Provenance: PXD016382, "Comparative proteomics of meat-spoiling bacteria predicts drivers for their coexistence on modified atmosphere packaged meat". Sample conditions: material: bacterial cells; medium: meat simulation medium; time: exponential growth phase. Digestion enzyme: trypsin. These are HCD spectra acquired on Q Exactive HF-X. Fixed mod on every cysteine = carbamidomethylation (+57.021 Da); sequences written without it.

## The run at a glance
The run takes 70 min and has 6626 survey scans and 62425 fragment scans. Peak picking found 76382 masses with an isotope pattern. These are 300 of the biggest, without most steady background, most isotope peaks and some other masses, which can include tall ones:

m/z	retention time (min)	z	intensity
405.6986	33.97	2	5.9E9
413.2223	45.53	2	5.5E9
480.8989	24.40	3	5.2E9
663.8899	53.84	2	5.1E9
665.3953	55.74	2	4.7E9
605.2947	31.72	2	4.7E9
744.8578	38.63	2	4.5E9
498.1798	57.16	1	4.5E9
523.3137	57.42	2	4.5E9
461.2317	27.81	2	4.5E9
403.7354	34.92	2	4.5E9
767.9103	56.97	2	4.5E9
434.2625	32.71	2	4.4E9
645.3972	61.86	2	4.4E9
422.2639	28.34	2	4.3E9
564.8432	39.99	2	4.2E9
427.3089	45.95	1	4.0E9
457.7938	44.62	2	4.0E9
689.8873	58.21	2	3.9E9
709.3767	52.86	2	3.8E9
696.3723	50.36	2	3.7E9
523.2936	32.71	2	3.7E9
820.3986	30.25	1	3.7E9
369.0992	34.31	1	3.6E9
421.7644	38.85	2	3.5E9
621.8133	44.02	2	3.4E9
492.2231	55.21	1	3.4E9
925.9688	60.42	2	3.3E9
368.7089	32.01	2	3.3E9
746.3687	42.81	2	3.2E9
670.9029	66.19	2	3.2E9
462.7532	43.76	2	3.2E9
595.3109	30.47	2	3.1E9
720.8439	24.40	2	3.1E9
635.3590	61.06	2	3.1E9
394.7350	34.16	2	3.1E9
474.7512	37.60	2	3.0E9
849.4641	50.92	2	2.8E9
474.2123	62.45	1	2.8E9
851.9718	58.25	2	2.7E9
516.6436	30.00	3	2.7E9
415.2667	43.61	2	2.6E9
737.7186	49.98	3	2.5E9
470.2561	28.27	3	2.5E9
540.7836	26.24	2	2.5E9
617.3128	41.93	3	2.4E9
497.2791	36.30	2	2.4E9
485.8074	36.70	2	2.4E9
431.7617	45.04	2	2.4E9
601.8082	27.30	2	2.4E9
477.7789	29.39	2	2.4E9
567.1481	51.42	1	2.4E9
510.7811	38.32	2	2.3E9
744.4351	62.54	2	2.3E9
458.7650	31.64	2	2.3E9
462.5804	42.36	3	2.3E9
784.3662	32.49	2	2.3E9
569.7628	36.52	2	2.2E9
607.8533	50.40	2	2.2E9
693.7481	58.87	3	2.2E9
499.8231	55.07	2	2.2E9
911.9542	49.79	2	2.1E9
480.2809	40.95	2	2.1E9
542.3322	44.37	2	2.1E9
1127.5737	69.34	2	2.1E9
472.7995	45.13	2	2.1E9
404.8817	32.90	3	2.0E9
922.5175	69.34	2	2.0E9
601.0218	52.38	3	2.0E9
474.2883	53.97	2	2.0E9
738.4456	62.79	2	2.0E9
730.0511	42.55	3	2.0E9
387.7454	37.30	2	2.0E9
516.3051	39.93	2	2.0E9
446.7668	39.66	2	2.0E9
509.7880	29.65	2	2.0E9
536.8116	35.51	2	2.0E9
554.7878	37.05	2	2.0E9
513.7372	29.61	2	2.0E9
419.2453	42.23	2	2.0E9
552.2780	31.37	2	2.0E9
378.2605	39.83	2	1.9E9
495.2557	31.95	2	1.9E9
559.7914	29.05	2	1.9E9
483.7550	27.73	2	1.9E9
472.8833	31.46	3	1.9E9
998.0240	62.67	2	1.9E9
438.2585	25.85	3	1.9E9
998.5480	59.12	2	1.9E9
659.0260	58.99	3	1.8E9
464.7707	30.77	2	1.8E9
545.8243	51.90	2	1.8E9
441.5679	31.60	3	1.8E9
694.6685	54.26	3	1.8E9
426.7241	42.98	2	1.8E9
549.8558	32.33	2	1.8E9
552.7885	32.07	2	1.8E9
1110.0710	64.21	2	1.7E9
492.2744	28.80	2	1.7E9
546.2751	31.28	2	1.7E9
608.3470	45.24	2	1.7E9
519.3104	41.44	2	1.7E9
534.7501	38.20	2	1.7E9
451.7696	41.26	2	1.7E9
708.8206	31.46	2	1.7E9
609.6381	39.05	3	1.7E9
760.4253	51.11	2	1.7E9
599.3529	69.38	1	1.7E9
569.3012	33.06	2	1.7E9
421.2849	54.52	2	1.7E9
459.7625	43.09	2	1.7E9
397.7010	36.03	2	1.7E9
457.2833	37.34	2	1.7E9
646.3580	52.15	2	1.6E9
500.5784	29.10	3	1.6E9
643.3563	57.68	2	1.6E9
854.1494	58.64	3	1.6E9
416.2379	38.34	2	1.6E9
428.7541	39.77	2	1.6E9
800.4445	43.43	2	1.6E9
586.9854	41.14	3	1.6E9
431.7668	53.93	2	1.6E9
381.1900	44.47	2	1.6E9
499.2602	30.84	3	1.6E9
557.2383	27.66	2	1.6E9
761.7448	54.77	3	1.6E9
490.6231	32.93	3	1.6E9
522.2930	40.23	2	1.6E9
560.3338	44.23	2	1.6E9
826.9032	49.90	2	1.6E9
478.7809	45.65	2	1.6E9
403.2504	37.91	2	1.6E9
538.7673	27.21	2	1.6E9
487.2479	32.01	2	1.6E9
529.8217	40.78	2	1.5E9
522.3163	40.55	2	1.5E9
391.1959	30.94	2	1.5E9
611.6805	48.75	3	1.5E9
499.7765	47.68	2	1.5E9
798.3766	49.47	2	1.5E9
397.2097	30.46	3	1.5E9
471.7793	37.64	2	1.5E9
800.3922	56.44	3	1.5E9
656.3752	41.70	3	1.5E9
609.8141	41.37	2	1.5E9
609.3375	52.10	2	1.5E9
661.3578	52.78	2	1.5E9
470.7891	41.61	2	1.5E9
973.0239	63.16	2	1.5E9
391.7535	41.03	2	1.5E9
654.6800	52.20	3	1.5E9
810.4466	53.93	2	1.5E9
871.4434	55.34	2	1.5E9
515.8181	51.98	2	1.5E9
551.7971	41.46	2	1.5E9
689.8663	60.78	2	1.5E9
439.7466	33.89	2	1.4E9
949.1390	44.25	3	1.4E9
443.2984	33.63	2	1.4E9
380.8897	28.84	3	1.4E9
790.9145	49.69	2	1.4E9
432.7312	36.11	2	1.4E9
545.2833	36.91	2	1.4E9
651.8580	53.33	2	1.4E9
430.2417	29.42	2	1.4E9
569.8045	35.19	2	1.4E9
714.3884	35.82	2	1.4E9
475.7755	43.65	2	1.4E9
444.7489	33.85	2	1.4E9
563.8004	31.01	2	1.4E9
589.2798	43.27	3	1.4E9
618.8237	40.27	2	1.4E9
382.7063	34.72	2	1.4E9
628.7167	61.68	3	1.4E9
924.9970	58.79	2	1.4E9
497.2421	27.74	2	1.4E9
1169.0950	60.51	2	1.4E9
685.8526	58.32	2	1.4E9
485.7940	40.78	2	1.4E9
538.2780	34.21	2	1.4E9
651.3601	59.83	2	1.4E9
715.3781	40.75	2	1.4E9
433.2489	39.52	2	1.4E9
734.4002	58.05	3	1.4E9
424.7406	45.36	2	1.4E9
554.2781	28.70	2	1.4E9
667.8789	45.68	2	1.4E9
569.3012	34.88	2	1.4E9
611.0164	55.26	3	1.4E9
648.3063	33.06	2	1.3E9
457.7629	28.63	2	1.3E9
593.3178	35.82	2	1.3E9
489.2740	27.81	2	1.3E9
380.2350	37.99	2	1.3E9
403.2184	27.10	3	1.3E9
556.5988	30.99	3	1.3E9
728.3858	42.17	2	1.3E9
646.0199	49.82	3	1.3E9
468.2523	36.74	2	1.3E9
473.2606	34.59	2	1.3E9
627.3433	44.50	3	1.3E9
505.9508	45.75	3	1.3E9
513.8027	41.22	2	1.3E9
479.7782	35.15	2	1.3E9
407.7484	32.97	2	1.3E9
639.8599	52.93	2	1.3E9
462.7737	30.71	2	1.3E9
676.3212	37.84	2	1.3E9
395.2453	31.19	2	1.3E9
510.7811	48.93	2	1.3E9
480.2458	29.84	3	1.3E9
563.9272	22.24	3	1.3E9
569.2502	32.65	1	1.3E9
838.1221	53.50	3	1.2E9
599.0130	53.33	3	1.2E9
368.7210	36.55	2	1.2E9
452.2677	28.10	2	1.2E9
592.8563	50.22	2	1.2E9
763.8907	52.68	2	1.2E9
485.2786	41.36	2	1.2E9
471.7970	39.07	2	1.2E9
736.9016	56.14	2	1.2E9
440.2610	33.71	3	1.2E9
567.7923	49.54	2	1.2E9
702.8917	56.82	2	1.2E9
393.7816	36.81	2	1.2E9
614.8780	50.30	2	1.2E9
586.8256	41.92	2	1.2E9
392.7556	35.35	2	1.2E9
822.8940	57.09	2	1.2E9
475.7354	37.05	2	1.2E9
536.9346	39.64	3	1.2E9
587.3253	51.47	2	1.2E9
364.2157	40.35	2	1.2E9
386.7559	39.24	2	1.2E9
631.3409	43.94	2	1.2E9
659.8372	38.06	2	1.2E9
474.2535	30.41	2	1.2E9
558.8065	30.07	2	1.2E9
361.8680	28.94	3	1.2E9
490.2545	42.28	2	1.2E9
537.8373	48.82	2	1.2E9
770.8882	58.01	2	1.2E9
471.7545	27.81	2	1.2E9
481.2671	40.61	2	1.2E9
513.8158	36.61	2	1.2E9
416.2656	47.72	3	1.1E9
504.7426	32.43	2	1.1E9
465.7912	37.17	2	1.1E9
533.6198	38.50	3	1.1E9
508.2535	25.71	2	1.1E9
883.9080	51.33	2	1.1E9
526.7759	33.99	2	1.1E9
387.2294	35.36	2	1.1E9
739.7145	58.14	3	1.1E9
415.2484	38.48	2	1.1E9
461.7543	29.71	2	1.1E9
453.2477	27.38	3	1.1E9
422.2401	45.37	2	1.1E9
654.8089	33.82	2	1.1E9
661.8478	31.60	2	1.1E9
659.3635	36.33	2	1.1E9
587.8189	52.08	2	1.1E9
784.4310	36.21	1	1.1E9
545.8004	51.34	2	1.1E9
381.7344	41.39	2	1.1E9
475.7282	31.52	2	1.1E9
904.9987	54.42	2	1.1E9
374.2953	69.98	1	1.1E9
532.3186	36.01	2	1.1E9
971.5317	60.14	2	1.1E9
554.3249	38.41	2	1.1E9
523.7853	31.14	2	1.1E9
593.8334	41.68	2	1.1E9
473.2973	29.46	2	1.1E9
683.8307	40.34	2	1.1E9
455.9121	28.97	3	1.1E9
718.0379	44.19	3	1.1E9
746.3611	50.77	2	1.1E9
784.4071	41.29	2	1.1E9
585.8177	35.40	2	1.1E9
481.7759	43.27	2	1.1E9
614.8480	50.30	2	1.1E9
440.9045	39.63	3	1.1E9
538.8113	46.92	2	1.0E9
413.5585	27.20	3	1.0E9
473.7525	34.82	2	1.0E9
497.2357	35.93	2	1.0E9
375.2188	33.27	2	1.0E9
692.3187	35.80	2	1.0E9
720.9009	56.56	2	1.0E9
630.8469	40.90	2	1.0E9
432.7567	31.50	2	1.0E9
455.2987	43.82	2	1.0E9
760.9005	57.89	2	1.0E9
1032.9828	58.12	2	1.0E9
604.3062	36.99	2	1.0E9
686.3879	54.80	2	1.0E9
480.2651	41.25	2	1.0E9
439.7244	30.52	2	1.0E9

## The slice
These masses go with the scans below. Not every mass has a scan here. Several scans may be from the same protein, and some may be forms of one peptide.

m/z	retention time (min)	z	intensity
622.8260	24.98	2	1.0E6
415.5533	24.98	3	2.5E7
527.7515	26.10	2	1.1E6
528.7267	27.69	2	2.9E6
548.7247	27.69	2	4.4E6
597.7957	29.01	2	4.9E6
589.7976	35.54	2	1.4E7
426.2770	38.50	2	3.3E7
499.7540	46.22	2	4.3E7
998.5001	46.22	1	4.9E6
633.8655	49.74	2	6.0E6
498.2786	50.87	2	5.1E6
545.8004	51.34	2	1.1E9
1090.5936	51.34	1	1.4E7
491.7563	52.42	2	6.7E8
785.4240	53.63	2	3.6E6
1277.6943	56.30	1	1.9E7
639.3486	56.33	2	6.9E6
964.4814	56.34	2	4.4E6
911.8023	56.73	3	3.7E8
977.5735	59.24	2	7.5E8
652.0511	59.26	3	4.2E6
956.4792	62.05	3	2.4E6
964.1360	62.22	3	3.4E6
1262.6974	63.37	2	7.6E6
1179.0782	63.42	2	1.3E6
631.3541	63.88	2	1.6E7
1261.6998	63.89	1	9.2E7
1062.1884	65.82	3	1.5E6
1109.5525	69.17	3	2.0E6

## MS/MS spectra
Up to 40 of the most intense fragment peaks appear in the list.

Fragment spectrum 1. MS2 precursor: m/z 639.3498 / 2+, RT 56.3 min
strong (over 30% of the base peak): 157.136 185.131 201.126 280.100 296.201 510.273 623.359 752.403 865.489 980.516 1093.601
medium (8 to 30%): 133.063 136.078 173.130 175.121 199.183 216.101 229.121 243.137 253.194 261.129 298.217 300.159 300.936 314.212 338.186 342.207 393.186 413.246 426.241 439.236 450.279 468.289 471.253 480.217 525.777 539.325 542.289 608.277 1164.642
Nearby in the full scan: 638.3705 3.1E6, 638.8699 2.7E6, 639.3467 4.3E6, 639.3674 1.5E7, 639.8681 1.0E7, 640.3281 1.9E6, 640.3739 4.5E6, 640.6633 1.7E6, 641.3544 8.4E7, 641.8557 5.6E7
Likeliest peptide: LSIITAAQSLM(ox)N [almost certain]
Matched peaks:
- y1+, 133.063
- y2+, 280.100
- y3+, 393.186
- y4+, 480.217
- y5+, 608.277
- b2+, 201.126
- b3+, 314.212
- y2-CH4SO+, 216.101
- b3-H2O+, 296.201
- a2+, 173.130
Probable co-eluting peptide: LALDLEIATYR (2+), giving y1+ 175.121, b2+ 185.131, b3+ 298.217, y2+ 338.186, b4+ 413.246, y3+ 439.236, y4+ 510.273, y5+ 623.359, y6+ 752.403, y7+ 865.489, y8+ 980.516, y9+ 1093.601, y10+ 1164.642

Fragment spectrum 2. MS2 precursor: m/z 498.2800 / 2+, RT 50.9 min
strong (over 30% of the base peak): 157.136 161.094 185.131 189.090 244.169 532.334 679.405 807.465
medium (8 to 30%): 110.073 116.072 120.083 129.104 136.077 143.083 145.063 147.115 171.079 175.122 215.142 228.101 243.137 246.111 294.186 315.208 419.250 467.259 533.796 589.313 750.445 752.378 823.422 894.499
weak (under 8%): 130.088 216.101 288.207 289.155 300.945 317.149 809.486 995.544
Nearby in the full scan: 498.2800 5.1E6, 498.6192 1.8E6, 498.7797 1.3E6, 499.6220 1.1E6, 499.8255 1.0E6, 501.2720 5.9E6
Likeliest peptide: TSGAFIMLR [almost certain]
Matched peaks:
- y1+, 175.122
- y2+, 288.207
- y3+, 419.250
- y4+, 532.334
- y5+, 679.405
- y6+, 750.445
- y7+, 807.465
- y8+, 894.499
- b2+, 189.090
- b3+, 246.111
- b4+, 317.149
- b2-H2O+, 171.079
- b3-H2O+, 228.101
- a2+, 161.094
- a4+, 289.155
- precursor+, 995.544
- internal SG, 145.063
- internal SGA, 216.101
- imm F, 120.083

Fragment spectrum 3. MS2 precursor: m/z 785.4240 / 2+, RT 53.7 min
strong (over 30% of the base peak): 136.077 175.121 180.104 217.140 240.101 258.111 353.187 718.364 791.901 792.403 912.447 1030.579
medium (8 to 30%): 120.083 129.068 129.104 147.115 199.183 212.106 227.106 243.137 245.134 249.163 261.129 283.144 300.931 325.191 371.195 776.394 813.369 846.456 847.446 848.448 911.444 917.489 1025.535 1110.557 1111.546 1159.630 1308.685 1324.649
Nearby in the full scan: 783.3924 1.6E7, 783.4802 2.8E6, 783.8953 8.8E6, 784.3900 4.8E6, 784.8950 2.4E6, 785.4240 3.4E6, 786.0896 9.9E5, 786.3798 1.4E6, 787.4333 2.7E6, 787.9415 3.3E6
Likeliest peptide: PNAQELAEIAVESAK [almost certain]
Matched peaks:
- y1+, 147.115
- y8+, 846.456
- y9+, 917.489
- y10+, 1030.579
- y11+, 1159.630
- b2+, 212.106
- b3+, 283.144
- y1-H2O+, 129.104
- precursor-H2O++, 776.394

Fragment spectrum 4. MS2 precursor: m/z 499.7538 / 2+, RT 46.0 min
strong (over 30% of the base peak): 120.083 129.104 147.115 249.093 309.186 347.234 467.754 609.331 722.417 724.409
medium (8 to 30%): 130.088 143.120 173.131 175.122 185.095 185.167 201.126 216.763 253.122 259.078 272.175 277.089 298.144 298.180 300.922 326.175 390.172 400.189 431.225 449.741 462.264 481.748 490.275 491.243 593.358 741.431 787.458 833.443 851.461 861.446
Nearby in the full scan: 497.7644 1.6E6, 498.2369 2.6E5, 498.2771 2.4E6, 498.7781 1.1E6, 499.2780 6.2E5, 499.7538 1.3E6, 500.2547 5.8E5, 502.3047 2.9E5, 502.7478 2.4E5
Likeliest peptide: M(ox)ELFDSLK [almost certain]
Matched peaks:
- y1+, 147.115
- y3+, 347.234
- y4+, 462.264
- y5+, 609.331
- y6+, 722.417
- y7+, 851.461
- b2+, 277.089
- b3+, 390.172
- y1-H2O+, 129.104
- y1-NH3+, 130.088
- y7-H2O+, 833.443
- b2-H2O+, 259.078
- b3-CH4SO+, 326.175
- a2+, 249.093
- precursor-CH4SO++, 467.754
- precursor-NH3++, 491.243
- internal SL-CO, 173.131
- internal SL, 201.126
- imm F, 120.083

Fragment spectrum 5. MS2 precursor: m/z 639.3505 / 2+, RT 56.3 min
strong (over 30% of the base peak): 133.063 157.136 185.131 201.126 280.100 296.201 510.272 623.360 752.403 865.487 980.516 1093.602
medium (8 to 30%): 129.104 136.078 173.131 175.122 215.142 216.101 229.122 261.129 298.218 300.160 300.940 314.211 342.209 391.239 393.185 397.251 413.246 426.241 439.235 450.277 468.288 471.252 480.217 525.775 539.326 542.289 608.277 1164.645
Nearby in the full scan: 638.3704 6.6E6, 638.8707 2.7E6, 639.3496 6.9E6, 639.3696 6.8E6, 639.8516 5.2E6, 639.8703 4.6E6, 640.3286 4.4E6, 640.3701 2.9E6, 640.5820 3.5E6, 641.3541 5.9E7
The same precursor as scan 1 and at about the same time. Recurring here: scan 1's b2+, b3+, y1+, y2+, y3+, y4+ and y5+.
Likeliest peptide: LSIITAAQSLM(ox)N [almost certain]
Matched peaks:
- y1+, 133.063
- y2+, 280.100
- y3+, 393.185
- y4+, 480.217
- y5+, 608.277
- b2+, 201.126
- b3+, 314.211
- y2-CH4SO+, 216.101
- b3-H2O+, 296.201
- a2+, 173.131
Probable co-eluting peptide: LALDLEIATYR (2+), giving y1+ 175.122, b2+ 185.131, b3+ 298.218, b4+ 413.246, y3+ 439.235, y4+ 510.272, y5+ 623.360, y6+ 752.403, y7+ 865.487, y8+ 980.516, y9+ 1093.602, y10+ 1164.645

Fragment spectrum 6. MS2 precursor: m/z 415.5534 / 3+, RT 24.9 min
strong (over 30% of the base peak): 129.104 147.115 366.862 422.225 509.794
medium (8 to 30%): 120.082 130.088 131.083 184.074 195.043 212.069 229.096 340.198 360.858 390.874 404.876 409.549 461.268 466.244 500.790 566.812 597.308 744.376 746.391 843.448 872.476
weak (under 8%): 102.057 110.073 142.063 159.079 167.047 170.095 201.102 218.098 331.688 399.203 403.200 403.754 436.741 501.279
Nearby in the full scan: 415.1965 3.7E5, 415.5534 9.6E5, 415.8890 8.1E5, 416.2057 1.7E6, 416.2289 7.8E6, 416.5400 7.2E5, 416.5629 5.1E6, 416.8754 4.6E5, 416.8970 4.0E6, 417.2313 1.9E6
Likeliest peptide: EAIKEHDFQK [about even]
Matched peaks:
- y1+, 147.115
- y7++, 466.244
- y1-NH3+, 130.088
- b7-H2O++, 403.200
- a1+, 102.057
- precursor-H2O+++, 409.549
- imm H, 110.073
- imm F, 120.082

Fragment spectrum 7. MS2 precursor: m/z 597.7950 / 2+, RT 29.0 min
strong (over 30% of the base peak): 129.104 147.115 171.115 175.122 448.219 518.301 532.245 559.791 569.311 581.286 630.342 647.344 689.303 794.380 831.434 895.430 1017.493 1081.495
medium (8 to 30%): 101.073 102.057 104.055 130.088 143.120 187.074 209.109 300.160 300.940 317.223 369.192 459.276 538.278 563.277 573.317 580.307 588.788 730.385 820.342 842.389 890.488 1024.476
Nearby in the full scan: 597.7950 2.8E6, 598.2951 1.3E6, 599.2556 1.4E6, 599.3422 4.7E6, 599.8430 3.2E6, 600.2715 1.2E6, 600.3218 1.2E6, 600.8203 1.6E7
Likeliest peptide: LGETM(ox)ESNGLK [almost certain]
Matched peaks:
- y1+, 147.115
- y3+, 317.223
- y5+, 518.301
- y6+, 647.344
- y7+, 794.380
- y8+, 895.430
- y8++, 448.219
- y9+, 1024.476
- y10+, 1081.495
- b2+, 171.115
- b3+, 300.160
- y1-H2O+, 129.104
- y1-NH3+, 130.088
- y7-CH4SO+, 730.385
- y8-CH4SO+, 831.434
- y10-CH4SO+, 1017.493
- y10-H2O++, 532.245
- a2+, 143.120
- precursor-H2O++, 588.788
- internal GE, 187.074
- imm E, 102.057
- imm M, 104.055

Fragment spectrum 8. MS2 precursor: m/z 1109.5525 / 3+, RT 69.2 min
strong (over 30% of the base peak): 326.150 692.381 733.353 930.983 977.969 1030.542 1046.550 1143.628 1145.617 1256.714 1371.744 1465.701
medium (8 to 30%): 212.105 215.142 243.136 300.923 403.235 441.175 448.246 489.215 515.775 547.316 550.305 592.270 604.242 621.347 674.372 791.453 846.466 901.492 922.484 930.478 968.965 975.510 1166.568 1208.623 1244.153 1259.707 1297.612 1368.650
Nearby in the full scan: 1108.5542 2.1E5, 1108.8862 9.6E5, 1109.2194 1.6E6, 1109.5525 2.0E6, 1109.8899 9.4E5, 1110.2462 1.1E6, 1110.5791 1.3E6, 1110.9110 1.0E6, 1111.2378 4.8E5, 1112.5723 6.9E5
Likeliest peptide: RGFVVDNIEIIDPNNYPAMDEMVAAFVER picked at isotope +2 [about even] / RGFVVDNIEIIDPN(deam)NYPAMDEMVAAFVER picked at isotope +1 [less likely] / RGFVVDNIEIIDPNN(deam)YPAMDEMVAAFVER picked at isotope +1 [less likely]
Deamidation and a 13C precursor both add about 1 Da.
Matched peaks (top candidate):
- y3+, 403.235
- y4+, 550.305
- y5+, 621.347
- y6+, 692.381
- y7+, 791.453
- y8+, 922.484
- y10+, 1166.568
- y11+, 1297.612
- y12+, 1368.650
- y13+, 1465.701
- y13++, 733.353
- b6+, 674.372
- b8+, 901.492
- b9+, 1030.542
- b9++, 515.775
- b10+, 1143.628
- b11+, 1256.714
- b12+, 1371.744
- b16++, 930.478
- internal PN, 212.105
- internal IE-CO, 215.142
- internal IE, 243.136
- internal PNN, 326.150
- internal DPNN, 441.175
- internal PNNY, 489.215
- b16++ iso1, 930.983

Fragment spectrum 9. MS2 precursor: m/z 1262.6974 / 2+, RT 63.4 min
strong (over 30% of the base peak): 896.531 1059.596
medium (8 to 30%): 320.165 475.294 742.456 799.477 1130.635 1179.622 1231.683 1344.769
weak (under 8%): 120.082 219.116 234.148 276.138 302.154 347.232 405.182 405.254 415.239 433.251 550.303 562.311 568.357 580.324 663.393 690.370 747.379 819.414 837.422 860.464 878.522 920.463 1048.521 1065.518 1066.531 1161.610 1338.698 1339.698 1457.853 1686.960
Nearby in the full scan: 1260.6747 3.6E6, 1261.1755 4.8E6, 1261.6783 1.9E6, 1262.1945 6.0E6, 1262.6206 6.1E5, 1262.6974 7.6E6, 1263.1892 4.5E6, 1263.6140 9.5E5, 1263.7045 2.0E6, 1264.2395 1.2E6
Likeliest peptide: FATIFQETQLITAYPGPGIQLSK picked at isotope +1 [almost certain]
Matched peaks:
- y2+, 234.148
- y3+, 347.232
- y4+, 475.294
- y7+, 742.456
- y8+, 799.477
- y9+, 896.531
- y10+, 1059.596
- y11+, 1130.635
- y12+, 1231.683
- y13+, 1344.769
- y14+, 1457.853
- y16+, 1686.960
- b2+, 219.116
- b3+, 320.165
- b4+, 433.251
- b5+, 580.324
- b7+, 837.422
- b9+, 1066.531
- b10+, 1179.622
- y9-H2O+, 878.522
- b3-H2O+, 302.154
- b4-H2O+, 415.239
- b5-H2O+, 562.311
- b6-H2O+, 690.370
- b7-H2O+, 819.414
- b8-H2O+, 920.463
- b9-H2O+, 1048.521
- b10-H2O+, 1161.610
- a4+, 405.254
- internal FQ, 276.138
- internal FQE, 405.182
- internal PGPGIQ, 550.303
- imm F, 120.082

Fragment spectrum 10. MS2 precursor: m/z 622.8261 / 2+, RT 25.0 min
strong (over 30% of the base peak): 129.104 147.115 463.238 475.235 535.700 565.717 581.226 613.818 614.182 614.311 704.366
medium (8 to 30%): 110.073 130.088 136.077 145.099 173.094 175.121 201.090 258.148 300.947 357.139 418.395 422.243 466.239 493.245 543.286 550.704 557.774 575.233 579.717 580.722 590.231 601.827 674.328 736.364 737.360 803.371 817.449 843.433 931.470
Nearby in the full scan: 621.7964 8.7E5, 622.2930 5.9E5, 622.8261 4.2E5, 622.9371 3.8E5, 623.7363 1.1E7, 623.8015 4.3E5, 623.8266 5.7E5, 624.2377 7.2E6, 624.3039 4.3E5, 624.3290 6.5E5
Likeliest peptide: EAIKEHDFQK [almost certain]
Matched peaks:
- y1+, 147.115
- y3+, 422.243
- y5+, 674.328
- y6+, 803.371
- y7+, 931.470
- y7++, 466.239
- b2+, 201.090
- y1-H2O+, 129.104
- y1-NH3+, 130.088
- y2-NH3+, 258.148
- a2+, 173.094
- precursor-H2O++, 613.818
- precursor-NH3++, 614.311
- imm H, 110.073

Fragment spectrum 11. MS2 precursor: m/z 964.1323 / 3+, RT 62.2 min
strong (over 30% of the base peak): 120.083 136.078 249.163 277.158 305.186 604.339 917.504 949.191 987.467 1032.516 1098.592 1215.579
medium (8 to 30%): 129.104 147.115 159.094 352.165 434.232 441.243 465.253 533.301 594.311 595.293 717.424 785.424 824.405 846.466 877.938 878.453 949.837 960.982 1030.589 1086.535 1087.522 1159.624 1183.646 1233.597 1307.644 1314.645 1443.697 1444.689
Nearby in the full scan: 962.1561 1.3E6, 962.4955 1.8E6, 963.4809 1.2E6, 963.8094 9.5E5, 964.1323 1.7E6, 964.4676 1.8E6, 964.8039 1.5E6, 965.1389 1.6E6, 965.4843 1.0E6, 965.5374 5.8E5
Likeliest peptide: YLFSDCAINVNPNAQELAEIAVESAK, carrying an aluminium ion in place of three protons (+23.958 Da) at an undetermined site [about even]
Matched peaks:
- y1+, 147.115
- y3+, 305.186
- y4+, 434.232
- y5+, 533.301
- y6+, 604.339
- y7+, 717.424
- y8+, 846.466
- y9+, 917.504
- y10+, 1030.589
- y11+, 1159.624
- y15++, 785.424
- b2+, 277.158
- y1-H2O+, 129.104
- a2+, 249.163
- imm F, 120.083
- imm Y, 136.078

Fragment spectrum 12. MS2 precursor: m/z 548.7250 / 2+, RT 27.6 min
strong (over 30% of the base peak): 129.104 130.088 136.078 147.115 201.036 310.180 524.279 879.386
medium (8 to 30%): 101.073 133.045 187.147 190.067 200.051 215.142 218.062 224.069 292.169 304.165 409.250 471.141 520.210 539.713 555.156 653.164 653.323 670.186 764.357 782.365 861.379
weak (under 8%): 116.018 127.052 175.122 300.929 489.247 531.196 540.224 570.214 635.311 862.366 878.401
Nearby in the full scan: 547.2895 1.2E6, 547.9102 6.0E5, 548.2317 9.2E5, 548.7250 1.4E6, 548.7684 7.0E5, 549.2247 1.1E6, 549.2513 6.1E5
Likeliest peptide: GCN(-nh3)EEDVYK [more likely than not]
Matched peaks:
- y1+, 147.115
- y2+, 310.180
- y3+, 409.250
- y4+, 524.279
- y5+, 653.323
- y6+, 782.365
- y7+, 879.386
- y8++, 520.210
- b2+, 218.062
- y1-H2O+, 129.104
- y1-NH3+, 130.088
- y2-H2O+, 292.169
- y5-H2O+, 635.311
- y6-H2O+, 764.357
- y7-H2O+, 861.379
- y7-NH3+, 862.366
- b2-H2O+, 200.051
- b5-H2O+, 555.156
- b6-H2O+, 670.186
- a2+, 190.067
- internal N(-nh3)EED, 471.141
- imm C(cam), 133.045
- imm Y, 136.078

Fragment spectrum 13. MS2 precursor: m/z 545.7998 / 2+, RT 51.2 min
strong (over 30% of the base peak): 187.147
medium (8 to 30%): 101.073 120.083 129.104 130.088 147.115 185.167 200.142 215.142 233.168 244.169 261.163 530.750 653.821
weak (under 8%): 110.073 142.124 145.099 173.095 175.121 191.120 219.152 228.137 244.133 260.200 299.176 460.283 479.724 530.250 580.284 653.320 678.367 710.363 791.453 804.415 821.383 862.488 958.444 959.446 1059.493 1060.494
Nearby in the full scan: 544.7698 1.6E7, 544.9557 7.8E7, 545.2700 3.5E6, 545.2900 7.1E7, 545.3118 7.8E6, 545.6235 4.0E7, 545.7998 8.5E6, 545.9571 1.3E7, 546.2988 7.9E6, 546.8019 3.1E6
Likeliest peptide: TAALFDIDPK [highly likely]
Matched peaks:
- y1+, 147.115
- y2+, 244.169
- b2+, 173.095
- b3+, 244.133
- y1-NH3+, 130.088
- a2+, 145.099
- imm F, 120.083

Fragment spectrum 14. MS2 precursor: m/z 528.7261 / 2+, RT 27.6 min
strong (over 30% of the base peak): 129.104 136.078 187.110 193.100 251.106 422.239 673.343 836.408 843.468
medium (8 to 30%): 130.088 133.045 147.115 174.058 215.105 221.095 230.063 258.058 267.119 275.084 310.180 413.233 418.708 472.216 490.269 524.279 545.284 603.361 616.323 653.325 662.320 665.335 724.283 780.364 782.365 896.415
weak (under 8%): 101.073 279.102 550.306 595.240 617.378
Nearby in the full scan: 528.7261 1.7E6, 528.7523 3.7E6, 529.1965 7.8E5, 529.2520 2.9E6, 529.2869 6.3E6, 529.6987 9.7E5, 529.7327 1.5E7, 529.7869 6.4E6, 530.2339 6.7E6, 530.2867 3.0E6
Likeliest peptide: CNEEDVYK [almost certain]
Matched peaks:
- y1+, 147.115
- y2+, 310.180
- y4+, 524.279
- y5+, 653.325
- y6+, 782.365
- y7+, 896.415
- b2+, 275.084
- y1-H2O+, 129.104
- y1-NH3+, 130.088
- b2-NH3+, 258.058
- a1+, 133.045
- imm Y, 136.078

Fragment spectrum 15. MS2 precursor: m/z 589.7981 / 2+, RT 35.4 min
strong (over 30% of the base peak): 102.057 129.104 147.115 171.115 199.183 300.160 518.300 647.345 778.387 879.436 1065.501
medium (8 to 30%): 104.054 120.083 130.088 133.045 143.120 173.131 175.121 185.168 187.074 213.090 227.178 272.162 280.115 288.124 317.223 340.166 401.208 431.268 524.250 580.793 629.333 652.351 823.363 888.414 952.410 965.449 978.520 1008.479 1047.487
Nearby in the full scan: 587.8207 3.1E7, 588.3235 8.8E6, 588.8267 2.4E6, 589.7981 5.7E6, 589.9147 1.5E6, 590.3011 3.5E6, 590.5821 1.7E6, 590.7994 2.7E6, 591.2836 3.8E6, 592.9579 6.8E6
Against scan 7, the neutral mass is about 15.99 Da lighter. Shared peaks include that scan's b2+, b3+, y1+, y3+, y5+ and y6+. Moved by the same mass: scan 7's y7+ to 778.387, y8+ to 879.436, y9+ to 1008.479, y10+ to 1065.501.
Likeliest peptide: LGETMESNGLK [almost certain]
Matched peaks:
- y1+, 147.115
- y3+, 317.223
- y4+, 431.268
- y5+, 518.300
- y6+, 647.345
- y7+, 778.387
- y8+, 879.436
- y9+, 1008.479
- y10+, 1065.501
- b2+, 171.115
- b3+, 300.160
- b4+, 401.208
- y1-H2O+, 129.104
- y1-NH3+, 130.088
- y6-H2O+, 629.333
- y10-H2O+, 1047.487
- y10-H2O++, 524.250
- a2+, 143.120
- a3+, 272.162
- precursor-H2O++, 580.793
- internal GE, 187.074
- internal GET, 288.124
- imm E, 102.057
- imm M, 104.054

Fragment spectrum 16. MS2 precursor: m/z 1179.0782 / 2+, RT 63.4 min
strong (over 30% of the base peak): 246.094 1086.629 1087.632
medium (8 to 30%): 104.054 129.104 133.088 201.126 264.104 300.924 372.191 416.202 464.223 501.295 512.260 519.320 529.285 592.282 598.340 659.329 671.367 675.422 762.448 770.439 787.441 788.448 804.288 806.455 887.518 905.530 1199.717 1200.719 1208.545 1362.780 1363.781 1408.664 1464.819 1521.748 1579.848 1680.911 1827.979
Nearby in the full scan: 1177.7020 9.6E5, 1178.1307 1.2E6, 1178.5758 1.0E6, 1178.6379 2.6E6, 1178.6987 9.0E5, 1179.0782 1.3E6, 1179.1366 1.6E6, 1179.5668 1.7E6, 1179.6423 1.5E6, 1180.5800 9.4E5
Likeliest peptide: GCNEEDVYKLSIITAAQSLMN picked at isotope +1 [highly likely]
Matched peaks:
- y2+, 264.104
- y4+, 464.223
- y5+, 592.282
- b7+, 804.288
- b10+, 1208.545
- b12+, 1408.664
- b13+, 1521.748
- y2-H2O+, 246.094
- imm M, 104.054

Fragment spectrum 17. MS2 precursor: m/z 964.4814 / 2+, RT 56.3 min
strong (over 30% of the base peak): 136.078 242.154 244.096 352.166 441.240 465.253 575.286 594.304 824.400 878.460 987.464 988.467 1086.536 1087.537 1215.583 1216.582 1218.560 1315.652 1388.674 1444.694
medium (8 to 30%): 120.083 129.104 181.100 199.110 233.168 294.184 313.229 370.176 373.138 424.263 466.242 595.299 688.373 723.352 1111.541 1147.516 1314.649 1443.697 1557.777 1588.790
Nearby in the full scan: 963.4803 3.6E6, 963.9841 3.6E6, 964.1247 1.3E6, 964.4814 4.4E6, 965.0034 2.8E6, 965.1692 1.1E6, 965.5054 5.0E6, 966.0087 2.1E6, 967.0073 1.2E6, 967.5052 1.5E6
Likeliest peptide: no reliable match

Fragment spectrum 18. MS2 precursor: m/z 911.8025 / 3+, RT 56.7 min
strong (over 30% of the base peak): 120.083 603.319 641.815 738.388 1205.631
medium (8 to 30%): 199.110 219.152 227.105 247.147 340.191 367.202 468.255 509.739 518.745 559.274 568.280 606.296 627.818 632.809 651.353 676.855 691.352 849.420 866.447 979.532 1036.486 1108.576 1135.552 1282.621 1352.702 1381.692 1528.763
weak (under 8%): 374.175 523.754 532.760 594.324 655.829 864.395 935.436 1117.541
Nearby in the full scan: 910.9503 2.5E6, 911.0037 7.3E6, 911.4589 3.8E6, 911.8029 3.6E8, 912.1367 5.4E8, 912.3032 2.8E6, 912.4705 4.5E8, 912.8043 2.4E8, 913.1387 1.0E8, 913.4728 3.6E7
Likeliest peptide: APDSEVAGHATVFVFPELQSGNIGYK [almost certain]
Matched peaks:
- y3+, 367.202
- y6+, 651.353
- y7+, 738.388
- y8+, 866.447
- y9+, 979.532
- y10+, 1108.576
- y11+, 1205.631
- y11++, 603.319
- y12+, 1352.702
- y12++, 676.855
- b9+, 864.395
- b10+, 935.436
- b11+, 1036.486
- b11++, 518.745
- b12+, 1135.552
- b12++, 568.280
- b13+, 1282.621
- b13++, 641.815
- b14+, 1381.692
- b14++, 691.352
- b15+, 1528.763
- y8-NH3+, 849.420
- b11-H2O++, 509.739
- b12-H2O+, 1117.541
- b12-H2O++, 559.274
- b13-H2O++, 632.809
- internal PE-CO, 199.110
- internal VF-CO, 219.152
- internal PE, 227.105
- internal VF, 247.147
- internal PEL, 340.191
- internal FPE, 374.175
- imm F, 120.083

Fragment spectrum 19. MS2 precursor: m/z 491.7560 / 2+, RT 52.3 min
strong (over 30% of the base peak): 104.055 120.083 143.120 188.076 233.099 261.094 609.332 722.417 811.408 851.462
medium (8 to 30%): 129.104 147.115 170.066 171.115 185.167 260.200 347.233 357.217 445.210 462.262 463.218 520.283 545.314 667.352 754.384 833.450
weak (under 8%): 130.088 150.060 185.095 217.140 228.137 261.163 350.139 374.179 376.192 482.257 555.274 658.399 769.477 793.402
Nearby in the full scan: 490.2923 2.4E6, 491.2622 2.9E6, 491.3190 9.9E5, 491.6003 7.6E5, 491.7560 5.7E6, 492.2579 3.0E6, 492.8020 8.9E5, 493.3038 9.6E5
Compared with scan 4, this peptide measures about 16.00 Da lighter. Shared peaks include scan 4's y1+, y3+, y4+, y5+, y6+ and y7+. Moved by the same mass: scan 4's b2+ to 261.094, b3+ to 374.179.
Likeliest peptide: MELFDSLK [almost certain]
Matched peaks:
- y1+, 147.115
- y2+, 260.200
- y3+, 347.233
- y4+, 462.262
- y5+, 609.332
- y6+, 722.417
- y7+, 851.462
- b2+, 261.094
- b3+, 374.179
- y1-H2O+, 129.104
- y1-NH3+, 130.088
- y7-H2O+, 833.450
- a2+, 233.099
- internal LF, 261.163
- internal FDS, 350.139
- internal LFD, 376.192
- imm M, 104.055
- imm F, 120.083

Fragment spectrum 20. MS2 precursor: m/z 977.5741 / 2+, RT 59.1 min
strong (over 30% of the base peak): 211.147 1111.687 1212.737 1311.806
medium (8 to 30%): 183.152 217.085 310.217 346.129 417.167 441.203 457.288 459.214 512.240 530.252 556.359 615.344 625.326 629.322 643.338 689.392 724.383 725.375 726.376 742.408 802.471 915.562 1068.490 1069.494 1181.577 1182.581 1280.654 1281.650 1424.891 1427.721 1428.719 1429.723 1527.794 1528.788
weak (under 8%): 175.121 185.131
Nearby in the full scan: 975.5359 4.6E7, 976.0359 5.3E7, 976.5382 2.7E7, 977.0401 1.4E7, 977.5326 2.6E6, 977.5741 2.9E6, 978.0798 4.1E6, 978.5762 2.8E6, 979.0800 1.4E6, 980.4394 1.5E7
Likeliest peptide: LASEELVTPVLIGSEVAVK [highly likely]
Matched peaks:
- y7+, 689.392
- y8+, 802.471
- y9+, 915.562
- y11+, 1111.687
- y12+, 1212.737
- y13+, 1311.806
- y14+, 1424.891
- b2+, 185.131
- b5+, 530.252
- b6+, 643.338
- b7+, 742.408
- y6-NH3+, 615.344
- b5-H2O+, 512.240
- b6-H2O+, 625.326
- internal SE, 217.085
- internal PVL, 310.217
- internal SEE, 346.129
- internal ASEE, 417.167
- internal SEEL, 459.214

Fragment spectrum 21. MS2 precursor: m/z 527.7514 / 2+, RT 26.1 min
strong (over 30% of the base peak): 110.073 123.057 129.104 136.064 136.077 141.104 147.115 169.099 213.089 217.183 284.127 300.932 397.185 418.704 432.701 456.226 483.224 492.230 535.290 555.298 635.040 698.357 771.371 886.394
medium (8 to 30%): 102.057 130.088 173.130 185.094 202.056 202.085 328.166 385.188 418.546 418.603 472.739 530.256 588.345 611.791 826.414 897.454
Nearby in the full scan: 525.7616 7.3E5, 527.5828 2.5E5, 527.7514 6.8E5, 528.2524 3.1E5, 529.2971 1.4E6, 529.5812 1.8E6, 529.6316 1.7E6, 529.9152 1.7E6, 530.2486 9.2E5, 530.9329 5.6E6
Likeliest peptide: APDSEVAGHAT [almost certain]
Matched peaks:
- y3+, 328.166
- y4+, 385.188
- y5+, 456.226
- y6+, 555.298
- y8+, 771.371
- y9+, 886.394
- y10++, 492.230
- b2+, 169.099
- b3+, 284.127
- b9++, 432.701
- y1-H2O+, 102.057
- y10-H2O++, 483.224
- a2+, 141.104
- imm H, 110.073

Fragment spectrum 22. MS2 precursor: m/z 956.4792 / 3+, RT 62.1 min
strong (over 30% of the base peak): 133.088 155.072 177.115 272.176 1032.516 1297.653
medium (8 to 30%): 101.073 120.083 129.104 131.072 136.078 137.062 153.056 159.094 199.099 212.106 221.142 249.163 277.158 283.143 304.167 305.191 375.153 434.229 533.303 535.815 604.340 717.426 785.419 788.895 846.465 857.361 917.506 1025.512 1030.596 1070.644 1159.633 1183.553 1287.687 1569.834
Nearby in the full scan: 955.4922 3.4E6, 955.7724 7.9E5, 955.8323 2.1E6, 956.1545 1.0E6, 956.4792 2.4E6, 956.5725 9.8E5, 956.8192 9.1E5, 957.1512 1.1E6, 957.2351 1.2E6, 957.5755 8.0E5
Likeliest peptide: YLFSDCAINVN(deam)PNAQELAEIAVESAK [about even] / YLFSDCAINVNPNAQELAEIAVESAK picked at isotope +1 [about even] / YLFSDCAIN(deam)VNPNAQELAEIAVESAK [less likely]
Deamidation and a 13C precursor both add about 1 Da.
Matched peaks (top candidate):
- y4+, 434.229
- y5+, 533.303
- y6+, 604.340
- y7+, 717.426
- y8+, 846.465
- y9+, 917.506
- y10+, 1030.596
- y11+, 1159.633
- y12+, 1287.687
- y15+, 1569.834
- y15++, 785.419
- b2+, 277.158
- b7+, 857.361
- b10+, 1183.553
- y1-H2O+, 129.104
- a2+, 249.163
- internal PNA, 283.143
- imm Q, 101.073
- imm F, 120.083
- imm Y, 136.078

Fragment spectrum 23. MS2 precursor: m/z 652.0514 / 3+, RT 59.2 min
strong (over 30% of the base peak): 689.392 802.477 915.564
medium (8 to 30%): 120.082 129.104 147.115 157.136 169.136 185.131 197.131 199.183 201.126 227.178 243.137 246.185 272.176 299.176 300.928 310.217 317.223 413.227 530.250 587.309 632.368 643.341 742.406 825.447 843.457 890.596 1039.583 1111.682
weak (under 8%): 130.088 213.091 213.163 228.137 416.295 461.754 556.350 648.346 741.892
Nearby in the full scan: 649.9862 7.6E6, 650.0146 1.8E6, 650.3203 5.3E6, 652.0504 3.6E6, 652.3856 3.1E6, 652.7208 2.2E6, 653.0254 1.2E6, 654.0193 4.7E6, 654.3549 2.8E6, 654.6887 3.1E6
Same neutral mass as scan 20, at another charge and at about the same time. Shared peaks include scan 20's b2+, b5+, b6+, b7+, y7+, y8+, y9+ and y11+.
Likeliest peptide: LASEELVTPVLIGSEVAVK [almost certain]
Matched peaks:
- y1+, 147.115
- y2+, 246.185
- y3+, 317.223
- y4+, 416.295
- y6+, 632.368
- y7+, 689.392
- y8+, 802.477
- y9+, 915.564
- y11+, 1111.682
- y11++, 556.350
- b2+, 185.131
- b5+, 530.250
- b6+, 643.341
- b7+, 742.406
- b8+, 843.457
- b10+, 1039.583
- y1-H2O+, 129.104
- y1-NH3+, 130.088
- b8-H2O+, 825.447
- a2+, 157.136
- internal PV-CO, 169.136
- internal PV, 197.131
- internal LI-CO, 199.183
- internal VT, 201.126
- internal LV, 213.163
- internal LI, 227.178
- internal EL, 243.137
- internal PVL, 310.217

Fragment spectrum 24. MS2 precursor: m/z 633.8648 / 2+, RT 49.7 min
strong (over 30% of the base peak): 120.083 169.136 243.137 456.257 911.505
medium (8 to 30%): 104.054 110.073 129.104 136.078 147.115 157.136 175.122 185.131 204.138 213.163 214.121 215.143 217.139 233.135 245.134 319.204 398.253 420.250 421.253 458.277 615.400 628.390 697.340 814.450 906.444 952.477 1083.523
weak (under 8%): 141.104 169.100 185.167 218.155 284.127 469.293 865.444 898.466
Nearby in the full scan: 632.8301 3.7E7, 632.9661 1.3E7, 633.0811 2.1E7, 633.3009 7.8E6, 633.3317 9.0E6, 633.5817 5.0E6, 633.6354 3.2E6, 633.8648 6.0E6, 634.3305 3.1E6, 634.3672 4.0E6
Likeliest peptide: ELLPGEGLPSVR [almost certain]
Matched peaks:
- y1+, 175.122
- y4+, 458.277
- y6+, 628.390
- y8+, 814.450
- y9+, 911.505
- y9++, 456.257
- b2+, 243.137
- a2+, 215.143
- internal PGE, 284.127

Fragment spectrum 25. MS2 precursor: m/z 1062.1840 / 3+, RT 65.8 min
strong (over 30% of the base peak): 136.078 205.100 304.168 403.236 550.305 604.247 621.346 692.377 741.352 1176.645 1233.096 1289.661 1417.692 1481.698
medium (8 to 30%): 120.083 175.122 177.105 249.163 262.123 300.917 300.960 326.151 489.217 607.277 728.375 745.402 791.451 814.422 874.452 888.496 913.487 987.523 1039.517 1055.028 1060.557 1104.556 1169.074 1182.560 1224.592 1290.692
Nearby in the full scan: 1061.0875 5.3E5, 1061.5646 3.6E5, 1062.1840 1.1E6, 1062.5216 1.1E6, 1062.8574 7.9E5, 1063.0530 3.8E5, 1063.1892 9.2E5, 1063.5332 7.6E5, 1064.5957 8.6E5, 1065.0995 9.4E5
Likeliest peptide: GFVVDNIEIIDPNNYPAMDEM(ox)VAAFVER [highly likely]
Matched peaks:
- y1+, 175.122
- y4+, 550.305
- y5+, 621.346
- y6+, 692.377
- y7+, 791.451
- y10+, 1182.560
- y13+, 1481.698
- y13++, 741.352
- b2+, 205.100
- b3+, 304.168
- b4+, 403.236
- b7+, 745.402
- b8+, 874.452
- b9+, 987.523
- y13-CH4SO+, 1417.692
- b7-NH3+, 728.375
- a2+, 177.105
- internal PNN, 326.151
- internal PNNY, 489.217
- imm F, 120.083
- imm Y, 136.078

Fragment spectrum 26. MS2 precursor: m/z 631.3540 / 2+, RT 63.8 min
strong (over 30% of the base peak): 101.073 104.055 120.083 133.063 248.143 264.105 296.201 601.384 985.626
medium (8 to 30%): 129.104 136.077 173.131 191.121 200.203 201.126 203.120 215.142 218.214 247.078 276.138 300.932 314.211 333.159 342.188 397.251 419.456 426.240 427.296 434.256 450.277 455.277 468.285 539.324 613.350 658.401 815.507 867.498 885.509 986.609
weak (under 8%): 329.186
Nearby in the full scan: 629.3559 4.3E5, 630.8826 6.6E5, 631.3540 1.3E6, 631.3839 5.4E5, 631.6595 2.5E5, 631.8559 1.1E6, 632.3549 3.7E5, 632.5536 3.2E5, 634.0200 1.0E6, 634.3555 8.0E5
Relative to scan 1, this peptide measures about 15.99 Da lighter. Shared peaks include scan 1's b2+, b3+ and y1+. Shifted by that mass: that scan's y2+ to 264.105.
Likeliest peptide: LSIITAAQSLMN [almost certain]
Matched peaks:
- y1+, 133.063
- y2+, 264.105
- b2+, 201.126
- b3+, 314.211
- b4+, 427.296
- b9+, 885.509
- y2-NH3+, 247.078
- b3-H2O+, 296.201
- b9-H2O+, 867.498
- a2+, 173.131
- internal QSL, 329.186
- imm Q, 101.073
- imm M, 104.055

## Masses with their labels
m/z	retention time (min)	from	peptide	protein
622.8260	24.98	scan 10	EAIKEHDFQK	mvaD
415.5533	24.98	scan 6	EAIKEHDFQK (uncertain)	mvaD, if the peptide is right
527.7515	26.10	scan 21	APDSEVAGHAT	pta
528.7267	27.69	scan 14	CNEEDVYK	pta
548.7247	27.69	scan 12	GCN(-nh3)EEDVYK (uncertain)	pta, if the peptide is right
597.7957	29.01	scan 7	LGETM(ox)ESNGLK	mvaD
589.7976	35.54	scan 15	LGETMESNGLK	mvaD
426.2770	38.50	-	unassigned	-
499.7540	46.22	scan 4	M(ox)ELFDSLK	pta
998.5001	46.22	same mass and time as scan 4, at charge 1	M(ox)ELFDSLK	pta
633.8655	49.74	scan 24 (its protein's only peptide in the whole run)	ELLPGEGLPSVR	GntR family transcriptional regulator (A0AAW9K368) (rests on one peptide)
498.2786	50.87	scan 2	TSGAFIMLR	pta
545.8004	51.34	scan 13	TAALFDIDPK	pta
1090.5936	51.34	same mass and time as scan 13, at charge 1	TAALFDIDPK	pta
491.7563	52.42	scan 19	MELFDSLK	pta
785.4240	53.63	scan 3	PNAQELAEIAVESAK	pta
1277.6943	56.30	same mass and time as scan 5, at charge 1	LSIITAAQSLM(ox)N	pta
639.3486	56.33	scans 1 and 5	LSIITAAQSLM(ox)N	pta
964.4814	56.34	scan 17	unassigned	-
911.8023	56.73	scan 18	APDSEVAGHATVFVFPELQSGNIGYK	pta
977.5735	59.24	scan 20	LASEELVTPVLIGSEVAVK	pta
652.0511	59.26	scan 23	LASEELVTPVLIGSEVAVK	pta
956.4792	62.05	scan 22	YLFSDCAINVN(deam)PNAQELAEIAVESAK (uncertain)	pta
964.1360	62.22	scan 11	YLFSDCAINVNPNAQELAEIAVESAK plus an aluminium ion in place of three protons (+23.958 Da), site not determined (only a guess)	pta, if the peptide is right
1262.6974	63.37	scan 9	FATIFQETQLITAYPGPGIQLSK picked at isotope +1	mvaD
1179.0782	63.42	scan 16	GCNEEDVYKLSIITAAQSLMN picked at isotope +1	pta
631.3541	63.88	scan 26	LSIITAAQSLMN	pta
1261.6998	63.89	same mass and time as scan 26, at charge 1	LSIITAAQSLMN	pta
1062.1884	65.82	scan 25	GFVVDNIEIIDPNNYPAMDEM(ox)VAAFVER	pta
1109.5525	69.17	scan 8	RGFVVDNIEIIDPNNYPAMDEMVAAFVER picked at isotope +2 (uncertain)	pta

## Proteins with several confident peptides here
- Scans 1, 2, 3, 4, 5, 8, 13, 14, 16, 18, 19, 20, 21, 22, 23, 25 and 26: 13 peptides of Phosphate acetyltransferase (pta, A0AAW9JQK3). These scans cover residues 1-8, 35-53, 59-87, 148-156, 163-198, 253-278 and 306-326 of its 326 residues. Scans 11 and 12 may belong here too.
- Scans 7, 9, 10 and 15: 3 peptides of diphosphomevalonate decarboxylase (mvaD, A0AAW9K9M8). These scans cover residues 221-241 and 303-325 of its 329 residues. Scan 6 may belong here too.